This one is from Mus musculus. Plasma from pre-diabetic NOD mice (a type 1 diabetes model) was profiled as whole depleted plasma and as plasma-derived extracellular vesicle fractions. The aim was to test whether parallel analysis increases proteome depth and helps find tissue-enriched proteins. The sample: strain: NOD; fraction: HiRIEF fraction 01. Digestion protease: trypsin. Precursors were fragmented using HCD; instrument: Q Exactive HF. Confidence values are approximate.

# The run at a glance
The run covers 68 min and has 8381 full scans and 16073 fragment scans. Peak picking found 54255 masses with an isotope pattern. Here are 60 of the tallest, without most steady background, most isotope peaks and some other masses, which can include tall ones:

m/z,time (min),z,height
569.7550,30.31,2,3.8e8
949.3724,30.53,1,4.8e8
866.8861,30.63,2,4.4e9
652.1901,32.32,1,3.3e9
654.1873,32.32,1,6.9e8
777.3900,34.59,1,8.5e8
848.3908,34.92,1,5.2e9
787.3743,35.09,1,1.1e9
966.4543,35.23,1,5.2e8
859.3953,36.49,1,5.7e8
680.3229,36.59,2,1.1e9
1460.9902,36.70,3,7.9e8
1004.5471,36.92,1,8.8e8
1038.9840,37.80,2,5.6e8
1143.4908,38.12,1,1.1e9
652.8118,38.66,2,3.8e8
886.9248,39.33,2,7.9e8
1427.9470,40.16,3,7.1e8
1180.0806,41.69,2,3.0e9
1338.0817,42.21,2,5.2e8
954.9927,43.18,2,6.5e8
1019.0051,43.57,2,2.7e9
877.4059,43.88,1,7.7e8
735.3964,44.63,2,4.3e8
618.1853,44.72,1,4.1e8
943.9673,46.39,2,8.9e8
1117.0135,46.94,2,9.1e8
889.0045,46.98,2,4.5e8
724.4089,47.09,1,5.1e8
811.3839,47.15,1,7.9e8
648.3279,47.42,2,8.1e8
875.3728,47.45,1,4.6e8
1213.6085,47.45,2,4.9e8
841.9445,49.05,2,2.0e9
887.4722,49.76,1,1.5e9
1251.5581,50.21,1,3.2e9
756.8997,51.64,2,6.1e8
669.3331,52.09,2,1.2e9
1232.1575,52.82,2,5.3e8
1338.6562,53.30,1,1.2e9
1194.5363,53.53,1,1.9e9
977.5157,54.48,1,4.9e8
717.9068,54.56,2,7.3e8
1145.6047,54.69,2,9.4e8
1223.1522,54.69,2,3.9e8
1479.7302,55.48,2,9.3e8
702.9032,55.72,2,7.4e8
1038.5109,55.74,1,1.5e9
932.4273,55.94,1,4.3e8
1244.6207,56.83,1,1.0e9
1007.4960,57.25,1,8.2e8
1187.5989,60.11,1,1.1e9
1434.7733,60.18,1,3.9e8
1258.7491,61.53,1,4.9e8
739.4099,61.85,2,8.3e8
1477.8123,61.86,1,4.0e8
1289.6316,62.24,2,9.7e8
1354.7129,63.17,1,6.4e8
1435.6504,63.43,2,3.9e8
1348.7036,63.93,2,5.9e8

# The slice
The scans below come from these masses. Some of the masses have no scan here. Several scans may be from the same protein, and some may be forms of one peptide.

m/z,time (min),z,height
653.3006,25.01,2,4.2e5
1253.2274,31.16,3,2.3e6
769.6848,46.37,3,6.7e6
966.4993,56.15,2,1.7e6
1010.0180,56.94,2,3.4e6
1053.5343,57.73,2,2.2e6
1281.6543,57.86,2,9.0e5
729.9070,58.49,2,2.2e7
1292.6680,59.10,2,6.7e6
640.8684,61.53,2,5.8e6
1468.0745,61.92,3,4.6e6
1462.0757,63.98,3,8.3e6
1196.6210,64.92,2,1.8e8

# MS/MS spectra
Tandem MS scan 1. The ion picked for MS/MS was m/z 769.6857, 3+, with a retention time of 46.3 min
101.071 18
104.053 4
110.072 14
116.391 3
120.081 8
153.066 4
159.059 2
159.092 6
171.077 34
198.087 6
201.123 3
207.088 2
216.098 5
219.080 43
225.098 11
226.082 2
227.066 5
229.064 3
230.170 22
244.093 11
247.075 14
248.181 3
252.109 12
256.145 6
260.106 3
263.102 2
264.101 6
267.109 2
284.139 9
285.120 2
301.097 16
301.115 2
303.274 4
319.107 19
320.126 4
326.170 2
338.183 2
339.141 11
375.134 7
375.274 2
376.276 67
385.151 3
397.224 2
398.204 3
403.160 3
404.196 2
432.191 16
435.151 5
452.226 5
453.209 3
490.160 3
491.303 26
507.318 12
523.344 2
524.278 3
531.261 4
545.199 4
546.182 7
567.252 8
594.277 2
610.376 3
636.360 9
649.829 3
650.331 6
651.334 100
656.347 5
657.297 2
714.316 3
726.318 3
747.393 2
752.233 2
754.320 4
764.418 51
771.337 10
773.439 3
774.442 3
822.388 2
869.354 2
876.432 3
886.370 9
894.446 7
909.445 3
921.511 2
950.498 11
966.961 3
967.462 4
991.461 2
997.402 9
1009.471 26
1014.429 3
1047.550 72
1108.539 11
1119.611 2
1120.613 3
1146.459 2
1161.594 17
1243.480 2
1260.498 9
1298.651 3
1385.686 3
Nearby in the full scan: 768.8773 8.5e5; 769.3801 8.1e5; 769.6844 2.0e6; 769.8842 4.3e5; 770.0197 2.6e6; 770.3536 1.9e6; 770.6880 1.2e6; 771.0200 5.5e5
Annotation:
- y1, 376.276
- y2, 491.303
- y3, 651.334
- y3++, 326.170
- y4, 764.418
- y5, 950.498
- y6, 1047.550
- y6++, 524.278
- y7, 1161.594
- y8, 1298.651
- y8++, 649.829
- y9, 1385.686
- y13++, 909.445
- y14++, 966.961
- b2, 247.075
- b3, 375.134
- b4, 490.160
- b10, 1146.459
- b11, 1260.498
- y4-NH3, 747.393
- b2-H2O, 229.064
- b11-NH3, 1243.480
- a2, 219.080
- internal IS, 201.123
- internal SH-H2O, 207.088
- internal QD-CO, 216.098
- internal SH, 225.098
- internal QD, 244.093
- internal HN, 252.109
- internal PW-CO, 256.145
- internal MQ, 260.106
- internal FD, 263.102
- internal PW, 284.139
- internal QDG, 301.115
- internal DGF, 320.126
- internal ISH, 338.183
- internal SHN, 339.141
- internal PWI, 397.224
- internal DGFD, 435.151
- internal ISHN, 452.226
- internal DISH, 453.209
- Q immonium, 101.071
- M immonium, 104.053
- H immonium, 110.072
- F immonium, 120.081
- W immonium, 159.092
- tag ion, 230.170
- y14++ isotope, 967.462
Best match: DMQDGFDISHNPWIC(cam)DK(tmt)
Match confidence: almost certain, 99%

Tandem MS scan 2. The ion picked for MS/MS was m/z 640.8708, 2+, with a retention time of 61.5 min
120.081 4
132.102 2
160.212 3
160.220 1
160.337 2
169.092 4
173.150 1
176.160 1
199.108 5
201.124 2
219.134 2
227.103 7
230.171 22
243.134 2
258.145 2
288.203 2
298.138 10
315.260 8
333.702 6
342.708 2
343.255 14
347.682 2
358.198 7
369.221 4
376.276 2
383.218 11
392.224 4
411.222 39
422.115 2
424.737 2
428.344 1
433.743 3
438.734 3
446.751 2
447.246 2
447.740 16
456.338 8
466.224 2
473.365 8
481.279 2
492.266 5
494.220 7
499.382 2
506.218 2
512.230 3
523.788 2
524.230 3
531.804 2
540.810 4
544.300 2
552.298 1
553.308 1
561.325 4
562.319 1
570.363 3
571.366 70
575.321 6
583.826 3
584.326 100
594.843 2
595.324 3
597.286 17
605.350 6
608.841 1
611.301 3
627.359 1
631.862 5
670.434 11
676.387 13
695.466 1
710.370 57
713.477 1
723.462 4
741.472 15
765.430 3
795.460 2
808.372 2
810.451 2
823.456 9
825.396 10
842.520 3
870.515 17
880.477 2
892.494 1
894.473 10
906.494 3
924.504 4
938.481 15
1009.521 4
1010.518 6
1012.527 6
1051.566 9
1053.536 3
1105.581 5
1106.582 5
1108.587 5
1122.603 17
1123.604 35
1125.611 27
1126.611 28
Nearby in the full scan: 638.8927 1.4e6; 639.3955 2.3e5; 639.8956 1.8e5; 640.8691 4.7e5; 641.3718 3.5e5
Annotation: no assignments
Best match: unknown

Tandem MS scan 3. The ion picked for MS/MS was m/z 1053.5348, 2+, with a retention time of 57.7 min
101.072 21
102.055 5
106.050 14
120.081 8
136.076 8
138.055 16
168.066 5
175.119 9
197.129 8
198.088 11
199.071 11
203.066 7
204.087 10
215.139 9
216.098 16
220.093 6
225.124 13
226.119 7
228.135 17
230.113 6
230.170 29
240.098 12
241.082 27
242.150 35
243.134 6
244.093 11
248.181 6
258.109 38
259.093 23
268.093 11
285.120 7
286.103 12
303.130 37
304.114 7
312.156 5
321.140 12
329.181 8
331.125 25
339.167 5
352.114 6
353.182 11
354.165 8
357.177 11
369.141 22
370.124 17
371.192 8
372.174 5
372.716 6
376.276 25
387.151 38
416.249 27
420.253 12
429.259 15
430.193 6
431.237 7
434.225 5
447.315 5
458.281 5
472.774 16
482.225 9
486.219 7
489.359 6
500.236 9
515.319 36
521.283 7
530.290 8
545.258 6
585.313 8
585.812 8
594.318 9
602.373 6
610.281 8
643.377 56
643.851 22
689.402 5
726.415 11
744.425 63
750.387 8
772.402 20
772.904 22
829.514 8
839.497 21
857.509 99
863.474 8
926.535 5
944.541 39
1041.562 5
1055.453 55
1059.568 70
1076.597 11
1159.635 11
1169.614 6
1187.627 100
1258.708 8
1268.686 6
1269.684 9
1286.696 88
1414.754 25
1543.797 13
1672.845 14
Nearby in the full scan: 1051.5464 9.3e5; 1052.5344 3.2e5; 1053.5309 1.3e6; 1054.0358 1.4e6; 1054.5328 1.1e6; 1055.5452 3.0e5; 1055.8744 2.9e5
Annotation:
- y1, 106.050
- y3, 321.140
- y4, 434.225
- b1, 416.249
- b2, 515.319
- b3, 643.377
- b4, 744.425
- b5, 857.509
- b6, 944.541
- b7, 1059.568
- b8, 1187.627
- b9, 1286.696
- b10, 1414.754
- b11, 1543.797
- b12, 1672.845
- y3-H2O, 303.130
- y3-NH3, 304.114
- y5-H2O, 545.258
- b4-H2O, 726.415
- b5-H2O, 839.497
- b6-H2O, 926.535
- b7-H2O, 1041.562
- b8-H2O, 1169.614
- b9-H2O, 1268.686
- a5, 829.514
- a8, 1159.635
- a9, 1258.708
- internal TL-H2O, 197.129
- internal QS-H2O, 198.088
- internal SD, 203.066
- internal TL, 215.139
- internal QS, 216.098
- internal EL-H2O, 225.124
- internal VQ, 228.135
- internal QT, 230.113
- internal QE-H2O, 240.098
- internal EE-H2O, 241.082
- internal LQ, 242.150
- internal EL, 243.134
- internal DQ, 244.093
- internal QE, 258.109
- internal EE, 259.093
- internal VQT, 329.181
- internal SDQ, 331.125
- internal VQE-H2O, 339.167
- internal ELQ-H2O, 353.182
- internal EEL-H2O, 354.165
- internal VQE, 357.177
- internal QEE-H2O, 369.141
- internal ELQ, 371.192
- internal EEL, 372.174
- internal QEE, 387.151
- internal SDQV, 430.193
- internal VQEE, 486.219
- internal QEEL, 500.236
- Q immonium, 101.072
- E immonium, 102.055
- tag ion, 230.170
Best match: (tmt)-WVQTLSDQVQEELQSS
Match confidence: almost certain, 99%

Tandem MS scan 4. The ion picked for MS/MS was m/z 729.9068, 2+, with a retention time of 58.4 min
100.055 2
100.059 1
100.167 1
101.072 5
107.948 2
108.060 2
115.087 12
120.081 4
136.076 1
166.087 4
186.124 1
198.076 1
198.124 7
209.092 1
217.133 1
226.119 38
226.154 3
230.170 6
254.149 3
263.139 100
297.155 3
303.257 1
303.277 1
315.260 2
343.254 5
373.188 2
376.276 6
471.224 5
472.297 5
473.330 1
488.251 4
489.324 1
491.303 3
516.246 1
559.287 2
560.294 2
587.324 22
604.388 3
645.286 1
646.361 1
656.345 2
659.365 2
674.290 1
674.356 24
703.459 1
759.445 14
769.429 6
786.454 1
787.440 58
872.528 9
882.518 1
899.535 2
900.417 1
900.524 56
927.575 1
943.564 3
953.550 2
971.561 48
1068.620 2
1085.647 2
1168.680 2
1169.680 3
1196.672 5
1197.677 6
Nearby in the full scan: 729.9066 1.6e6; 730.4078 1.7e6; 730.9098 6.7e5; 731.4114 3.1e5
Annotation:
- y1, 166.087
- y2, 263.139
- y4, 488.251
- y5, 559.287
- b1, 343.254
- b2, 472.297
- b3, 587.324
- b4, 674.356
- b5, 787.440
- b6, 900.524
- b7, 971.561
- b8, 1068.620
- b9, 1196.672
- y3-H2O, 373.188
- y4-NH3, 471.224
- b4-H2O, 656.345
- b5-H2O, 769.429
- b6-H2O, 882.518
- b7-H2O, 953.550
- a1, 315.260
- a4, 646.361
- a5, 759.445
- a6, 872.528
- a7, 943.564
- a9, 1168.680
- internal PQ-CO, 198.124
- internal PQ, 226.119
- internal APQ, 297.155
- Q immonium, 101.072
- F immonium, 120.081
- tag ion, 230.170
- a9 isotope, 1169.680
- b9 isotope, 1197.677
Best match: (tmt)-LEDSLLAPQPF
Match confidence: almost certain, 99%

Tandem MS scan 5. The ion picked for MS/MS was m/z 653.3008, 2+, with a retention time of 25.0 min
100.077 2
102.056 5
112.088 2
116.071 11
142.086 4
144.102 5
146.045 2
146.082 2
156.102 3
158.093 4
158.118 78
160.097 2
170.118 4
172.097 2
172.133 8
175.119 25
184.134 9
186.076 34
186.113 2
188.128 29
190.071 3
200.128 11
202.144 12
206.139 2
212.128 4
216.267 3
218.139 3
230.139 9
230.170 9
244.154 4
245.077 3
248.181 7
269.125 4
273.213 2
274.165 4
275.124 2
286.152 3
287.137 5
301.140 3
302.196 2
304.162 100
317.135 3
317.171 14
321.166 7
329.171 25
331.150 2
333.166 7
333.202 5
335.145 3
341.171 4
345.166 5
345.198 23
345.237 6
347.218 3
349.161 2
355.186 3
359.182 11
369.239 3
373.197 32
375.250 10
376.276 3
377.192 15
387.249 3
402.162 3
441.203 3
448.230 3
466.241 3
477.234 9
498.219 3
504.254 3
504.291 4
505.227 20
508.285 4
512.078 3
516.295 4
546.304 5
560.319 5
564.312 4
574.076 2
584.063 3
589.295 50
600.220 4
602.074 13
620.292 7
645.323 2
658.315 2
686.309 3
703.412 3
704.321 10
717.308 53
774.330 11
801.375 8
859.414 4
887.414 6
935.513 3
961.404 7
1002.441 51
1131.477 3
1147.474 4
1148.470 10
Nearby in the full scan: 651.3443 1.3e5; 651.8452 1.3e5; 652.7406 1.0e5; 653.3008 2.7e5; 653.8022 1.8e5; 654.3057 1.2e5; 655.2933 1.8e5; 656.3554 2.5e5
Annotation:
- y1, 175.119
- y2, 304.162
- y5, 589.295
- y6, 704.321
- y7, 801.375
- y8, 961.404
- b1, 345.198
- b2, 505.227
- b4, 717.308
- b5, 774.330
- b6, 887.414
- b7, 1002.441
- b8, 1131.477
- y1-NH3, 158.093
- y2-H2O, 286.152
- y2-NH3, 287.137
- y3-NH3, 402.162
- y6-H2O, 686.309
- a2, 477.234
- a6, 859.414
- internal DE, 245.077
- internal PN(deam)GLD, 498.219
- E immonium, 102.056
- R-NH3 immonium, 112.088
- tag ion, 230.170
Best match: (tmt)-DC(cam)PN(deam)GLDER
Match confidence: almost certain, 99%

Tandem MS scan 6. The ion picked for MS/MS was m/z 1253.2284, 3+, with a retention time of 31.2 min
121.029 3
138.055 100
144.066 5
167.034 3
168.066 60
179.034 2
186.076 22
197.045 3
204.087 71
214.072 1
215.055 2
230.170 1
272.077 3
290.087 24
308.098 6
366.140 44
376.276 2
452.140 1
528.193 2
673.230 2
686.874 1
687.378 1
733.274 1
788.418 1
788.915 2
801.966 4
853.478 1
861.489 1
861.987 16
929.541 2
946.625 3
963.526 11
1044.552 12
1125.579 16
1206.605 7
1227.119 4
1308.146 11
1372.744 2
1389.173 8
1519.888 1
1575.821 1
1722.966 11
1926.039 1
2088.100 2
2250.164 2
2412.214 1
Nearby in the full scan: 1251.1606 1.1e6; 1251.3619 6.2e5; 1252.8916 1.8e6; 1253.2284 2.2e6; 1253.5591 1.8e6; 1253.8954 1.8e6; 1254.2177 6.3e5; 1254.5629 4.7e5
Annotation:
- y1, 376.276
- y6, 946.625
- ox HexNAc fragment, 138.055
- ox HexNAc fragment, 144.066
- ox HexNAc-2H2O, 168.066
- ox HexNAc-H2O, 186.076
- ox HexNAc, 204.087
- ox NeuGc-H2O, 290.087
- ox NeuGc, 308.098
- ox HexHexNAc, 366.140
- ox Hex2HexNAc, 528.193
- Y1++, 861.987
- Y2++, 963.526
- Y3++, 1044.552
- Y4++, 1125.579
- Y5++, 1206.605
- Y0, 1519.888
- Y1, 1722.966
- Y2, 1926.039
- Y3, 2088.100
- Y4, 2250.164
- Y5, 2412.214
- tag ion, 230.170
Best match: (tmt)-DN(HexNAc4Hex5NeuGc2)DSLITRK(tmt) as its M+1 isotope
Match confidence: highly likely, 90%

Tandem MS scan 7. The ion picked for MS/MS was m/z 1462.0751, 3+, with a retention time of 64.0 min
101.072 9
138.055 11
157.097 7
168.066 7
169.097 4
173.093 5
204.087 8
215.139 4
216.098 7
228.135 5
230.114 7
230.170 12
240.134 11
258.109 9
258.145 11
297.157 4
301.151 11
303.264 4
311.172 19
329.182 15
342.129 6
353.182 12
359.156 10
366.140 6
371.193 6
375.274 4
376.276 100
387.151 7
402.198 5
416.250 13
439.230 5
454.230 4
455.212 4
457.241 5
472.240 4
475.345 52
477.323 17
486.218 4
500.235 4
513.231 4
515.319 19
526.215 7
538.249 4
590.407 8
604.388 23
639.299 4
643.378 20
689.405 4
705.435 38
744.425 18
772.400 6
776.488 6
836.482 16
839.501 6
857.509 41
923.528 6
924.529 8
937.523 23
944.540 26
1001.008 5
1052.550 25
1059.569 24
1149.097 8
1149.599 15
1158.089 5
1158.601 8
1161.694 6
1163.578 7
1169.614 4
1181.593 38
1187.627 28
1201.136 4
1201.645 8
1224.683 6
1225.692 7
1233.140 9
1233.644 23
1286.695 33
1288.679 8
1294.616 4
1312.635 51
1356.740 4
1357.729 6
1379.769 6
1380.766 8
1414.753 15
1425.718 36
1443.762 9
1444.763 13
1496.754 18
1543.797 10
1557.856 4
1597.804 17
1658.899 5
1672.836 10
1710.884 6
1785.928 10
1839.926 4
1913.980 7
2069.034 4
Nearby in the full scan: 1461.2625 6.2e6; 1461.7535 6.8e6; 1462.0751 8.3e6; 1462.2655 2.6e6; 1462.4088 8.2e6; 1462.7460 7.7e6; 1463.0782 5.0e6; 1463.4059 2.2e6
Annotation:
- y1, 376.276
- y2, 475.345
- y3, 604.388
- y4, 705.435
- y5, 836.482
- y6, 937.523
- y7, 1052.550
- y8, 1181.593
- y9, 1312.635
- y10, 1425.718
- y11, 1496.754
- y12, 1597.804
- y13, 1710.884
- y14, 1839.926
- y16, 2069.034
- b1, 416.250
- b2, 515.319
- b3, 643.378
- b4, 744.425
- b5, 857.509
- b6, 944.540
- b7, 1059.569
- b8, 1187.627
- b9, 1286.695
- b10, 1414.753
- b11, 1543.797
- b12, 1672.836
- b13, 1785.928
- b14, 1913.980
- y8-H2O, 1163.578
- y9-H2O, 1294.616
- b5-H2O, 839.501
- b8-H2O, 1169.614
- internal TA, 173.093
- internal TL, 215.139
- internal QS, 216.098
- internal VQ, 228.135
- internal QT, 230.114
- internal QE, 258.109
- internal VQT-H2O, 311.172
- internal VQT, 329.182
- internal ELQ-H2O, 353.182
- internal TQE, 359.156
- internal ELQ, 371.193
- internal QEE, 387.151
- internal SSQV, 402.198
- internal QVTQ, 457.241
- internal TQEL, 472.240
- internal VQEE, 486.218
- internal QEEL, 500.235
- Q immonium, 101.072
- tag ion, 230.170
Best match: (tmt)-WVQTLSDQVQEELQSSQVTQELTALMEDTMTEVK(tmt) as its M+1 isotope
Match confidence: almost certain, 99%

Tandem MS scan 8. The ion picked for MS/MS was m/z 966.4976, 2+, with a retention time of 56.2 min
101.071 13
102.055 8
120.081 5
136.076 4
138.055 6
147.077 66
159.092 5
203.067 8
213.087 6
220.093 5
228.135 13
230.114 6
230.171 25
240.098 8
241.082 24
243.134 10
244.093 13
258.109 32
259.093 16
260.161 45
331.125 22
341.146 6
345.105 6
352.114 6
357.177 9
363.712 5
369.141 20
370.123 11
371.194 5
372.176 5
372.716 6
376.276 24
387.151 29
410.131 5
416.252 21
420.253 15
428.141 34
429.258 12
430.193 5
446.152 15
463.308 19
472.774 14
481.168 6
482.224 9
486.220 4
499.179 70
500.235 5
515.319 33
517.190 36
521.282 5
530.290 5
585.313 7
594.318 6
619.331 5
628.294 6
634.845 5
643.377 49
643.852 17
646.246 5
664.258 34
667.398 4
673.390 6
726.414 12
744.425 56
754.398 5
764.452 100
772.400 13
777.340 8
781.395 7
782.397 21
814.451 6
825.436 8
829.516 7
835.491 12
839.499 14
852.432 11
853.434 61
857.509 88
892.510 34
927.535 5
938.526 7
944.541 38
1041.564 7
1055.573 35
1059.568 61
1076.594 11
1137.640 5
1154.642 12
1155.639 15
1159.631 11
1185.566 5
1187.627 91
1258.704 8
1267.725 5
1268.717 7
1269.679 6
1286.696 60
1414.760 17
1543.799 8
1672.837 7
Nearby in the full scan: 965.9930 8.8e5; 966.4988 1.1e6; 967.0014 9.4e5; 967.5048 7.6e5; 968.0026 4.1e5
Compared with scan 3, this peptide measures about 174.07 Da lighter. The peaks in common include scan 3's b5, b6, b7, b8, b9, b10, b11 and b12.
Annotation:
- y1, 147.077
- y2, 260.161
- b1, 416.252
- b2, 515.319
- b3, 643.377
- b4, 744.425
- b5, 857.509
- b6, 944.541
- b7, 1059.568
- b8, 1187.627
- b9, 1286.696
- b10, 1414.760
- b11, 1543.799
- b12, 1672.837
- y2-NH3, 243.134
- y3-H2O, 371.194
- y3-NH3, 372.176
- y4-H2O, 500.235
- y5-H2O, 628.294
- b4-H2O, 726.414
- b5-H2O, 839.499
- b7-H2O, 1041.564
- b9-NH3, 1269.679
- a5, 829.516
- a8, 1159.631
- a9, 1258.704
- internal SDQ, 331.125
- internal VQE, 357.177
- internal QEE-H2O, 369.141
- internal QEE, 387.151
- internal SDQV, 430.193
- internal VQEE, 486.220
- Q immonium, 101.071
- E immonium, 102.055
- W immonium, 159.092
- tag ion, 230.171
Best match: (tmt)-WVQTLSDQVQEELQ
Match confidence: almost certain, 99%

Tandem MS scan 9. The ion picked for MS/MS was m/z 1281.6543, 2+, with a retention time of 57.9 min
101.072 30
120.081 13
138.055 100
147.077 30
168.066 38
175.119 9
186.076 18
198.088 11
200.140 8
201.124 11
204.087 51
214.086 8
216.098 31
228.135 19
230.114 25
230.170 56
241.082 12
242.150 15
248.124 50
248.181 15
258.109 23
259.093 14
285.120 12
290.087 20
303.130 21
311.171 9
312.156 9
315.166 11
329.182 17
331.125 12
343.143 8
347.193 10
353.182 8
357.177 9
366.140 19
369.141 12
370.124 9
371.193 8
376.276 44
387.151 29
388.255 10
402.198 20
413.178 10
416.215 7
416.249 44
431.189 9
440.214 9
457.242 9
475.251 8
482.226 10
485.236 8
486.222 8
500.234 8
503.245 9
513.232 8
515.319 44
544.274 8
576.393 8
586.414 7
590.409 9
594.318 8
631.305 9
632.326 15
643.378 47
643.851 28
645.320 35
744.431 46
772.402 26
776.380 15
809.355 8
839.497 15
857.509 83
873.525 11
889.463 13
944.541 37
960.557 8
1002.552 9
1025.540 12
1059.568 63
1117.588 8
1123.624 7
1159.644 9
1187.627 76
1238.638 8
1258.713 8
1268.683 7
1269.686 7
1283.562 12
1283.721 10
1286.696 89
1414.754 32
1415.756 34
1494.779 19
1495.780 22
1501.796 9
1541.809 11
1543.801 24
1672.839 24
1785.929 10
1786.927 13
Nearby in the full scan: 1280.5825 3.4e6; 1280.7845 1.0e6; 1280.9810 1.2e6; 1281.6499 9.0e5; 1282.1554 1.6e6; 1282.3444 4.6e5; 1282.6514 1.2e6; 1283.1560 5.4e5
Relative to scan 3, this peptide measures about 456.24 Da heavier. Recurring here: scan 3's b5, b6, b7, b8, b9, b10, b11 and b12.
Annotation:
- y1, 147.077
- y2, 248.124
- y3, 347.193
- y4, 475.251
- b1, 416.249
- b2, 515.319
- b3, 643.378
- b4, 744.431
- b5, 857.509
- b6, 944.541
- b7, 1059.568
- b8, 1187.627
- b9, 1286.696
- b10, 1414.754
- b11, 1543.801
- b12, 1672.839
- b13, 1785.929
- y2-H2O, 230.114
- y3-H2O, 329.182
- y4-H2O, 457.242
- y5-H2O, 544.274
- y6-H2O, 631.305
- b5-H2O, 839.497
- b9-H2O, 1268.683
- a1, 388.255
- internal QS-H2O, 198.088
- internal VQ-CO, 200.140
- internal LS, 201.124
- internal QS, 216.098
- internal VQ, 228.135
- internal EE-H2O, 241.082
- internal LQ, 242.150
- internal QE, 258.109
- internal EE, 259.093
- internal QSS-H2O, 285.120
- internal QSS, 303.130
- internal SQV, 315.166
- internal SDQ, 331.125
- internal ELQ-H2O, 353.182
- internal VQE, 357.177
- internal QEE-H2O, 369.141
- internal ELQ, 371.193
- internal QEE, 387.151
- internal SSQV, 402.198
- internal LQSS, 416.215
- internal QSSQ, 431.189
- internal QVQE, 485.236
- internal VQEE, 486.222
- internal QEEL, 500.234
- Q immonium, 101.072
- tag ion, 230.170
- b9-H2O isotope, 1269.686
- b10 isotope, 1415.756
- b13 isotope, 1786.927
Best match: (tmt)-WVQTLSDQVQEELQSSQVTQ
Match confidence: almost certain, 99%

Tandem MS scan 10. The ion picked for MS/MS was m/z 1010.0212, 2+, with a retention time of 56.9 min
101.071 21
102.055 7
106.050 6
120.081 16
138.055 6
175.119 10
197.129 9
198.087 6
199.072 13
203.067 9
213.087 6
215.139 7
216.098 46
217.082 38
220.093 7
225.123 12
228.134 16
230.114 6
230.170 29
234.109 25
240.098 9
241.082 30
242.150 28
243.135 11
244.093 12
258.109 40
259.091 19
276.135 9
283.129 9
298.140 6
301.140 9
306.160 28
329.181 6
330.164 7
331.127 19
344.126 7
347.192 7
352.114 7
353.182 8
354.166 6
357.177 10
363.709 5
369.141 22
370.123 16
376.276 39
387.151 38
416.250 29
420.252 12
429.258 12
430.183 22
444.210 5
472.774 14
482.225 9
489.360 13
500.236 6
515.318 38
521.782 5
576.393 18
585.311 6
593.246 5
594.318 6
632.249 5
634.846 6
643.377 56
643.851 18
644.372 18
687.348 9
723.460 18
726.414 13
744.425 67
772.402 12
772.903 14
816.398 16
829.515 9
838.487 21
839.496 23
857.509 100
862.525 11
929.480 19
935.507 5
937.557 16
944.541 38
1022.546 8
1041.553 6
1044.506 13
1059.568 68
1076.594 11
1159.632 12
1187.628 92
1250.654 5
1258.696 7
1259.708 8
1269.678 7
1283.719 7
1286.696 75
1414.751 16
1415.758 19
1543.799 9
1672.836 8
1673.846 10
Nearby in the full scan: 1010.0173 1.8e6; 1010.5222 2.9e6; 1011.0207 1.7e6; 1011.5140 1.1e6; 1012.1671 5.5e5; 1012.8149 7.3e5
Compared with scan 3, the neutral mass is about 87.03 Da lighter. Shared peaks include that scan's b6, b7, b8, b9, b10, b11, b12 and y1. Moved by the same mass: scan 3's y3 to 234.109 (y2 here), y4 to 347.192 (y3 here).
Annotation:
- y1, 106.050
- y2, 234.109
- y3, 347.192
- b1, 416.250
- b2, 515.318
- b3, 643.377
- b4, 744.425
- b5, 857.509
- b6, 944.541
- b7, 1059.568
- b8, 1187.628
- b9, 1286.696
- b10, 1414.751
- b11, 1543.799
- b12, 1672.836
- y2-H2O, 216.098
- y2-NH3, 217.082
- y3-H2O, 329.181
- y3-NH3, 330.164
- b4-H2O, 726.414
- b5-H2O, 839.496
- b7-H2O, 1041.553
- b9-NH3, 1269.678
- a5, 829.515
- a8, 1159.632
- a9, 1258.696
- internal TL-H2O, 197.129
- internal SD, 203.067
- internal TL, 215.139
- internal EL-H2O, 225.123
- internal VQ, 228.134
- internal QT, 230.114
- internal QE-H2O, 240.098
- internal EE-H2O, 241.082
- internal LQ, 242.150
- internal EL, 243.135
- internal DQ, 244.093
- internal QE, 258.109
- internal EE, 259.091
- internal SDQ, 331.127
- internal VQE, 357.177
- internal QEE-H2O, 369.141
- internal QEE, 387.151
- internal LSDQ, 444.210
- internal QEEL, 500.236
- Q immonium, 101.071
- E immonium, 102.055
- tag ion, 230.170
- a9 isotope, 1259.708
- b10 isotope, 1415.758
- b12 isotope, 1673.846
Best match: (tmt)-WVQTLSDQVQEELQS
Match confidence: almost certain, 99%

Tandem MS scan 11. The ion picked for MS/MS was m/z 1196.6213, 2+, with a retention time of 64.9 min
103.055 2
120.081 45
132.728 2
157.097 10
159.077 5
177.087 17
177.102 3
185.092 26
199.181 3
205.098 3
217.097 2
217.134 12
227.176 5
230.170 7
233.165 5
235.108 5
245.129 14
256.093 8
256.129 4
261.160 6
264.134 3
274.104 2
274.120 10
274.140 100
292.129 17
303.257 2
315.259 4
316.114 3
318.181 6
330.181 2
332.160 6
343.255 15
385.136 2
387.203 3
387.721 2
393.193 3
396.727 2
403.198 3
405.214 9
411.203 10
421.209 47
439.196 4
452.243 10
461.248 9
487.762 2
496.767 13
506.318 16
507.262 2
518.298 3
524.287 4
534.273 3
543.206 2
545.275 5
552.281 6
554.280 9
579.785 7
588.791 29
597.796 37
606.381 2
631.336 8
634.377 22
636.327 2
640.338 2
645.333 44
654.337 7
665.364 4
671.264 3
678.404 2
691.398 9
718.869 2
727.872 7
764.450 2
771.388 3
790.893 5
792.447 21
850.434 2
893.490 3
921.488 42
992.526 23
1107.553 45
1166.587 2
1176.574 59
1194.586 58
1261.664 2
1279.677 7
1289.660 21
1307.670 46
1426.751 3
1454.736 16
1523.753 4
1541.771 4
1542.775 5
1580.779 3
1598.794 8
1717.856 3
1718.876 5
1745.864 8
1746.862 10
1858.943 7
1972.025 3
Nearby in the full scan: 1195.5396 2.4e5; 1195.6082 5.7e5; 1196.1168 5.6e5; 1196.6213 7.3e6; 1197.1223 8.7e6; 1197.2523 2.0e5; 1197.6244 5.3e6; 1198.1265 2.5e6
Annotation:
- y2, 177.087
- y3, 274.140
- y4, 421.209
- b1, 343.255
- b2, 506.318
- b3, 634.377
- b4, 691.398
- b5, 792.447
- b6, 921.488
- b7, 992.526
- b8, 1107.553
- b9, 1194.586
- b10, 1307.670
- b11, 1454.736
- b12, 1541.771
- b13, 1598.794
- b14, 1745.864
- b15, 1858.943
- b16, 1972.025
- y2-H2O, 159.077
- y3-H2O, 256.129
- y4-H2O, 403.198
- b9-H2O, 1176.574
- b10-H2O, 1289.660
- b12-H2O, 1523.753
- b13-H2O, 1580.779
- a1, 315.259
- a3, 606.381
- a5, 764.450
- a6, 893.490
- a9, 1166.587
- a10, 1279.677
- a11, 1426.751
- a14, 1717.856
- internal PS-CO, 157.097
- internal GF-CO, 177.102
- internal PS, 185.092
- internal LI-CO, 199.181
- internal GF, 205.098
- internal FS-H2O, 217.097
- internal FP-CO, 217.134
- internal LI, 227.176
- internal IF-CO, 233.165
- internal FS, 235.108
- internal FP, 245.129
- internal ADS-H2O, 256.093
- internal IF, 261.160
- internal YQ-CO, 264.134
- internal ADS, 274.104
- internal YQ, 292.129
- internal EAD, 316.114
- internal GFL, 318.181
- internal FPS, 332.160
- internal IFSG, 405.214
- internal FSGF, 439.196
- F immonium, 120.081
- tag ion, 230.170
- b12 isotope, 1542.775
- b14 isotope, 1746.862
Best match: (tmt)-IYQGTEADSIFSGFLIFPSA
Match confidence: almost certain, 99%

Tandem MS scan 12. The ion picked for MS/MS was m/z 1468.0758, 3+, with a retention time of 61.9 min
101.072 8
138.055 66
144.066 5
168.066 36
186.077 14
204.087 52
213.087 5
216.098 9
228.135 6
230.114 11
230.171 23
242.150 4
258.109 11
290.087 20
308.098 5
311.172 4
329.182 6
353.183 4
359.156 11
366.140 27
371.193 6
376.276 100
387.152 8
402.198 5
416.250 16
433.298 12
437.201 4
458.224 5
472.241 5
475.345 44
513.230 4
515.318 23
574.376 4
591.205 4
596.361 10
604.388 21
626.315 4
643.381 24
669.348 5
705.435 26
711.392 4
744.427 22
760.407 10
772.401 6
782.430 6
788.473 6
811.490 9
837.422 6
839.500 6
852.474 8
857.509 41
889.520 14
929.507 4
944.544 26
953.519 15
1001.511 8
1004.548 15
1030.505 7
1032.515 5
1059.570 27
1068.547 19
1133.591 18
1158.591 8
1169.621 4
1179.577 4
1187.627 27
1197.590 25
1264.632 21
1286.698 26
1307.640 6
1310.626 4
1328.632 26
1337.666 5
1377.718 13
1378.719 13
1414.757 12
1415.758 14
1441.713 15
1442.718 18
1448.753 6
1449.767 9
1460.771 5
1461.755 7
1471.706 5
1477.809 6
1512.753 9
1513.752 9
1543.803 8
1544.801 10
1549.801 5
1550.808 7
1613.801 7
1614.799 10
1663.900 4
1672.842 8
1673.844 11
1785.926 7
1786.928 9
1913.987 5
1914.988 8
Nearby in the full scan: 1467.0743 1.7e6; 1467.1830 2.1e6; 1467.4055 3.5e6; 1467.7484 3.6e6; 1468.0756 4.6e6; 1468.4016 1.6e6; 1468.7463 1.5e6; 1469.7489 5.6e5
Annotation:
- y1, 376.276
- y2, 475.345
- y3, 604.388
- y4, 705.435
- y5, 852.474
- y6, 953.519
- y7, 1068.547
- y8, 1197.590
- y9, 1328.632
- y10, 1441.713
- y11, 1512.753
- y12, 1613.801
- y21++, 1307.640
- b1, 416.250
- b2, 515.318
- b3, 643.381
- b4, 744.427
- b5, 857.509
- b6, 944.544
- b7, 1059.570
- b8, 1187.627
- b9, 1286.698
- b10, 1414.757
- b11, 1543.803
- b12, 1672.842
- b13, 1785.926
- b14, 1913.987
- y5-CH4SO, 788.473
- y6-CH4SO, 889.520
- y7-CH4SO, 1004.548
- y8-CH4SO, 1133.591
- y8-H2O, 1179.577
- y9-CH4SO, 1264.632
- y9-H2O, 1310.626
- y10-CH4SO, 1377.718
- y11-CH4SO, 1448.753
- y12-CH4SO, 1549.801
- b5-H2O, 839.500
- b8-H2O, 1169.621
- internal QS, 216.098
- internal VQ, 228.135
- internal QT, 230.114
- internal LQ, 242.150
- internal QE, 258.109
- internal VQT-H2O, 311.172
- internal VQT, 329.182
- internal ELQ-H2O, 353.183
- internal TQE, 359.156
- internal ELQ, 371.193
- internal QEE, 387.152
- internal SSQV, 402.198
- internal ELQS, 458.224
- internal TQEL, 472.241
- Q immonium, 101.072
- tag ion, 230.171
- y10-CH4SO isotope, 1378.719
- b10 isotope, 1415.758
- y10 isotope, 1442.718
- y11-CH4SO isotope, 1449.767
- y11 isotope, 1513.752
- b11 isotope, 1544.801
- y12-CH4SO isotope, 1550.808
- y12 isotope, 1614.799
- b12 isotope, 1673.844
- b13 isotope, 1786.928
- b14 isotope, 1914.988
Best match: (tmt)-WVQTLSDQVQEELQSSQVTQELTALMEDTM(ox)TEVK(tmt) as its M+3 isotope
Match confidence: highly likely, 90%

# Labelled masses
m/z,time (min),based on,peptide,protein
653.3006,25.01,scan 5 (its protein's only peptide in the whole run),(tmt)-DC(cam)PN(deam)GLDER,Tmprss6 (rests on one peptide)
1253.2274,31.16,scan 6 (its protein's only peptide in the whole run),(tmt)-DN(HexNAc4Hex5NeuGc2)DSLITRK(tmt) as its M+1 isotope,Bche (rests on one peptide)
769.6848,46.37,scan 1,DMQDGFDISHNPWIC(cam)DK(tmt),Lrg1
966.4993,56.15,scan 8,(tmt)-WVQTLSDQVQEELQ,Apoe
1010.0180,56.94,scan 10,(tmt)-WVQTLSDQVQEELQS,Apoe
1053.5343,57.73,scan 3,(tmt)-WVQTLSDQVQEELQSS,Apoe
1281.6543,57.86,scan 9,(tmt)-WVQTLSDQVQEELQSSQVTQ,Apoe
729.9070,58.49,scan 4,(tmt)-LEDSLLAPQPF,Lrg1
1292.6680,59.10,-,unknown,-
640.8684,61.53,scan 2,unknown,-
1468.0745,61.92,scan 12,(tmt)-WVQTLSDQVQEELQSSQVTQELTALMEDTM(ox)TEVK(tmt) as its M+3 isotope,Apoe
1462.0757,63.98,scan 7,(tmt)-WVQTLSDQVQEELQSSQVTQELTALMEDTMTEVK(tmt) as its M+1 isotope,Apoe
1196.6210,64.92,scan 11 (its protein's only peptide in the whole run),(tmt)-IYQGTEADSIFSGFLIFPSA,C1qa (rests on one peptide)

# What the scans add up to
- Scans 1 and 4: 2 peptides of Leucine-rich HEV glycoprotein (Lrg1, Q91XL1). These scans cover residues 220-230 and 282-298 of its 342 residues.
- Scans 3, 7, 8, 9, 10 and 12: 5 peptides of Apolipoprotein E (Apoe, P08226). These scans cover residues 49-82 of its 311 residues.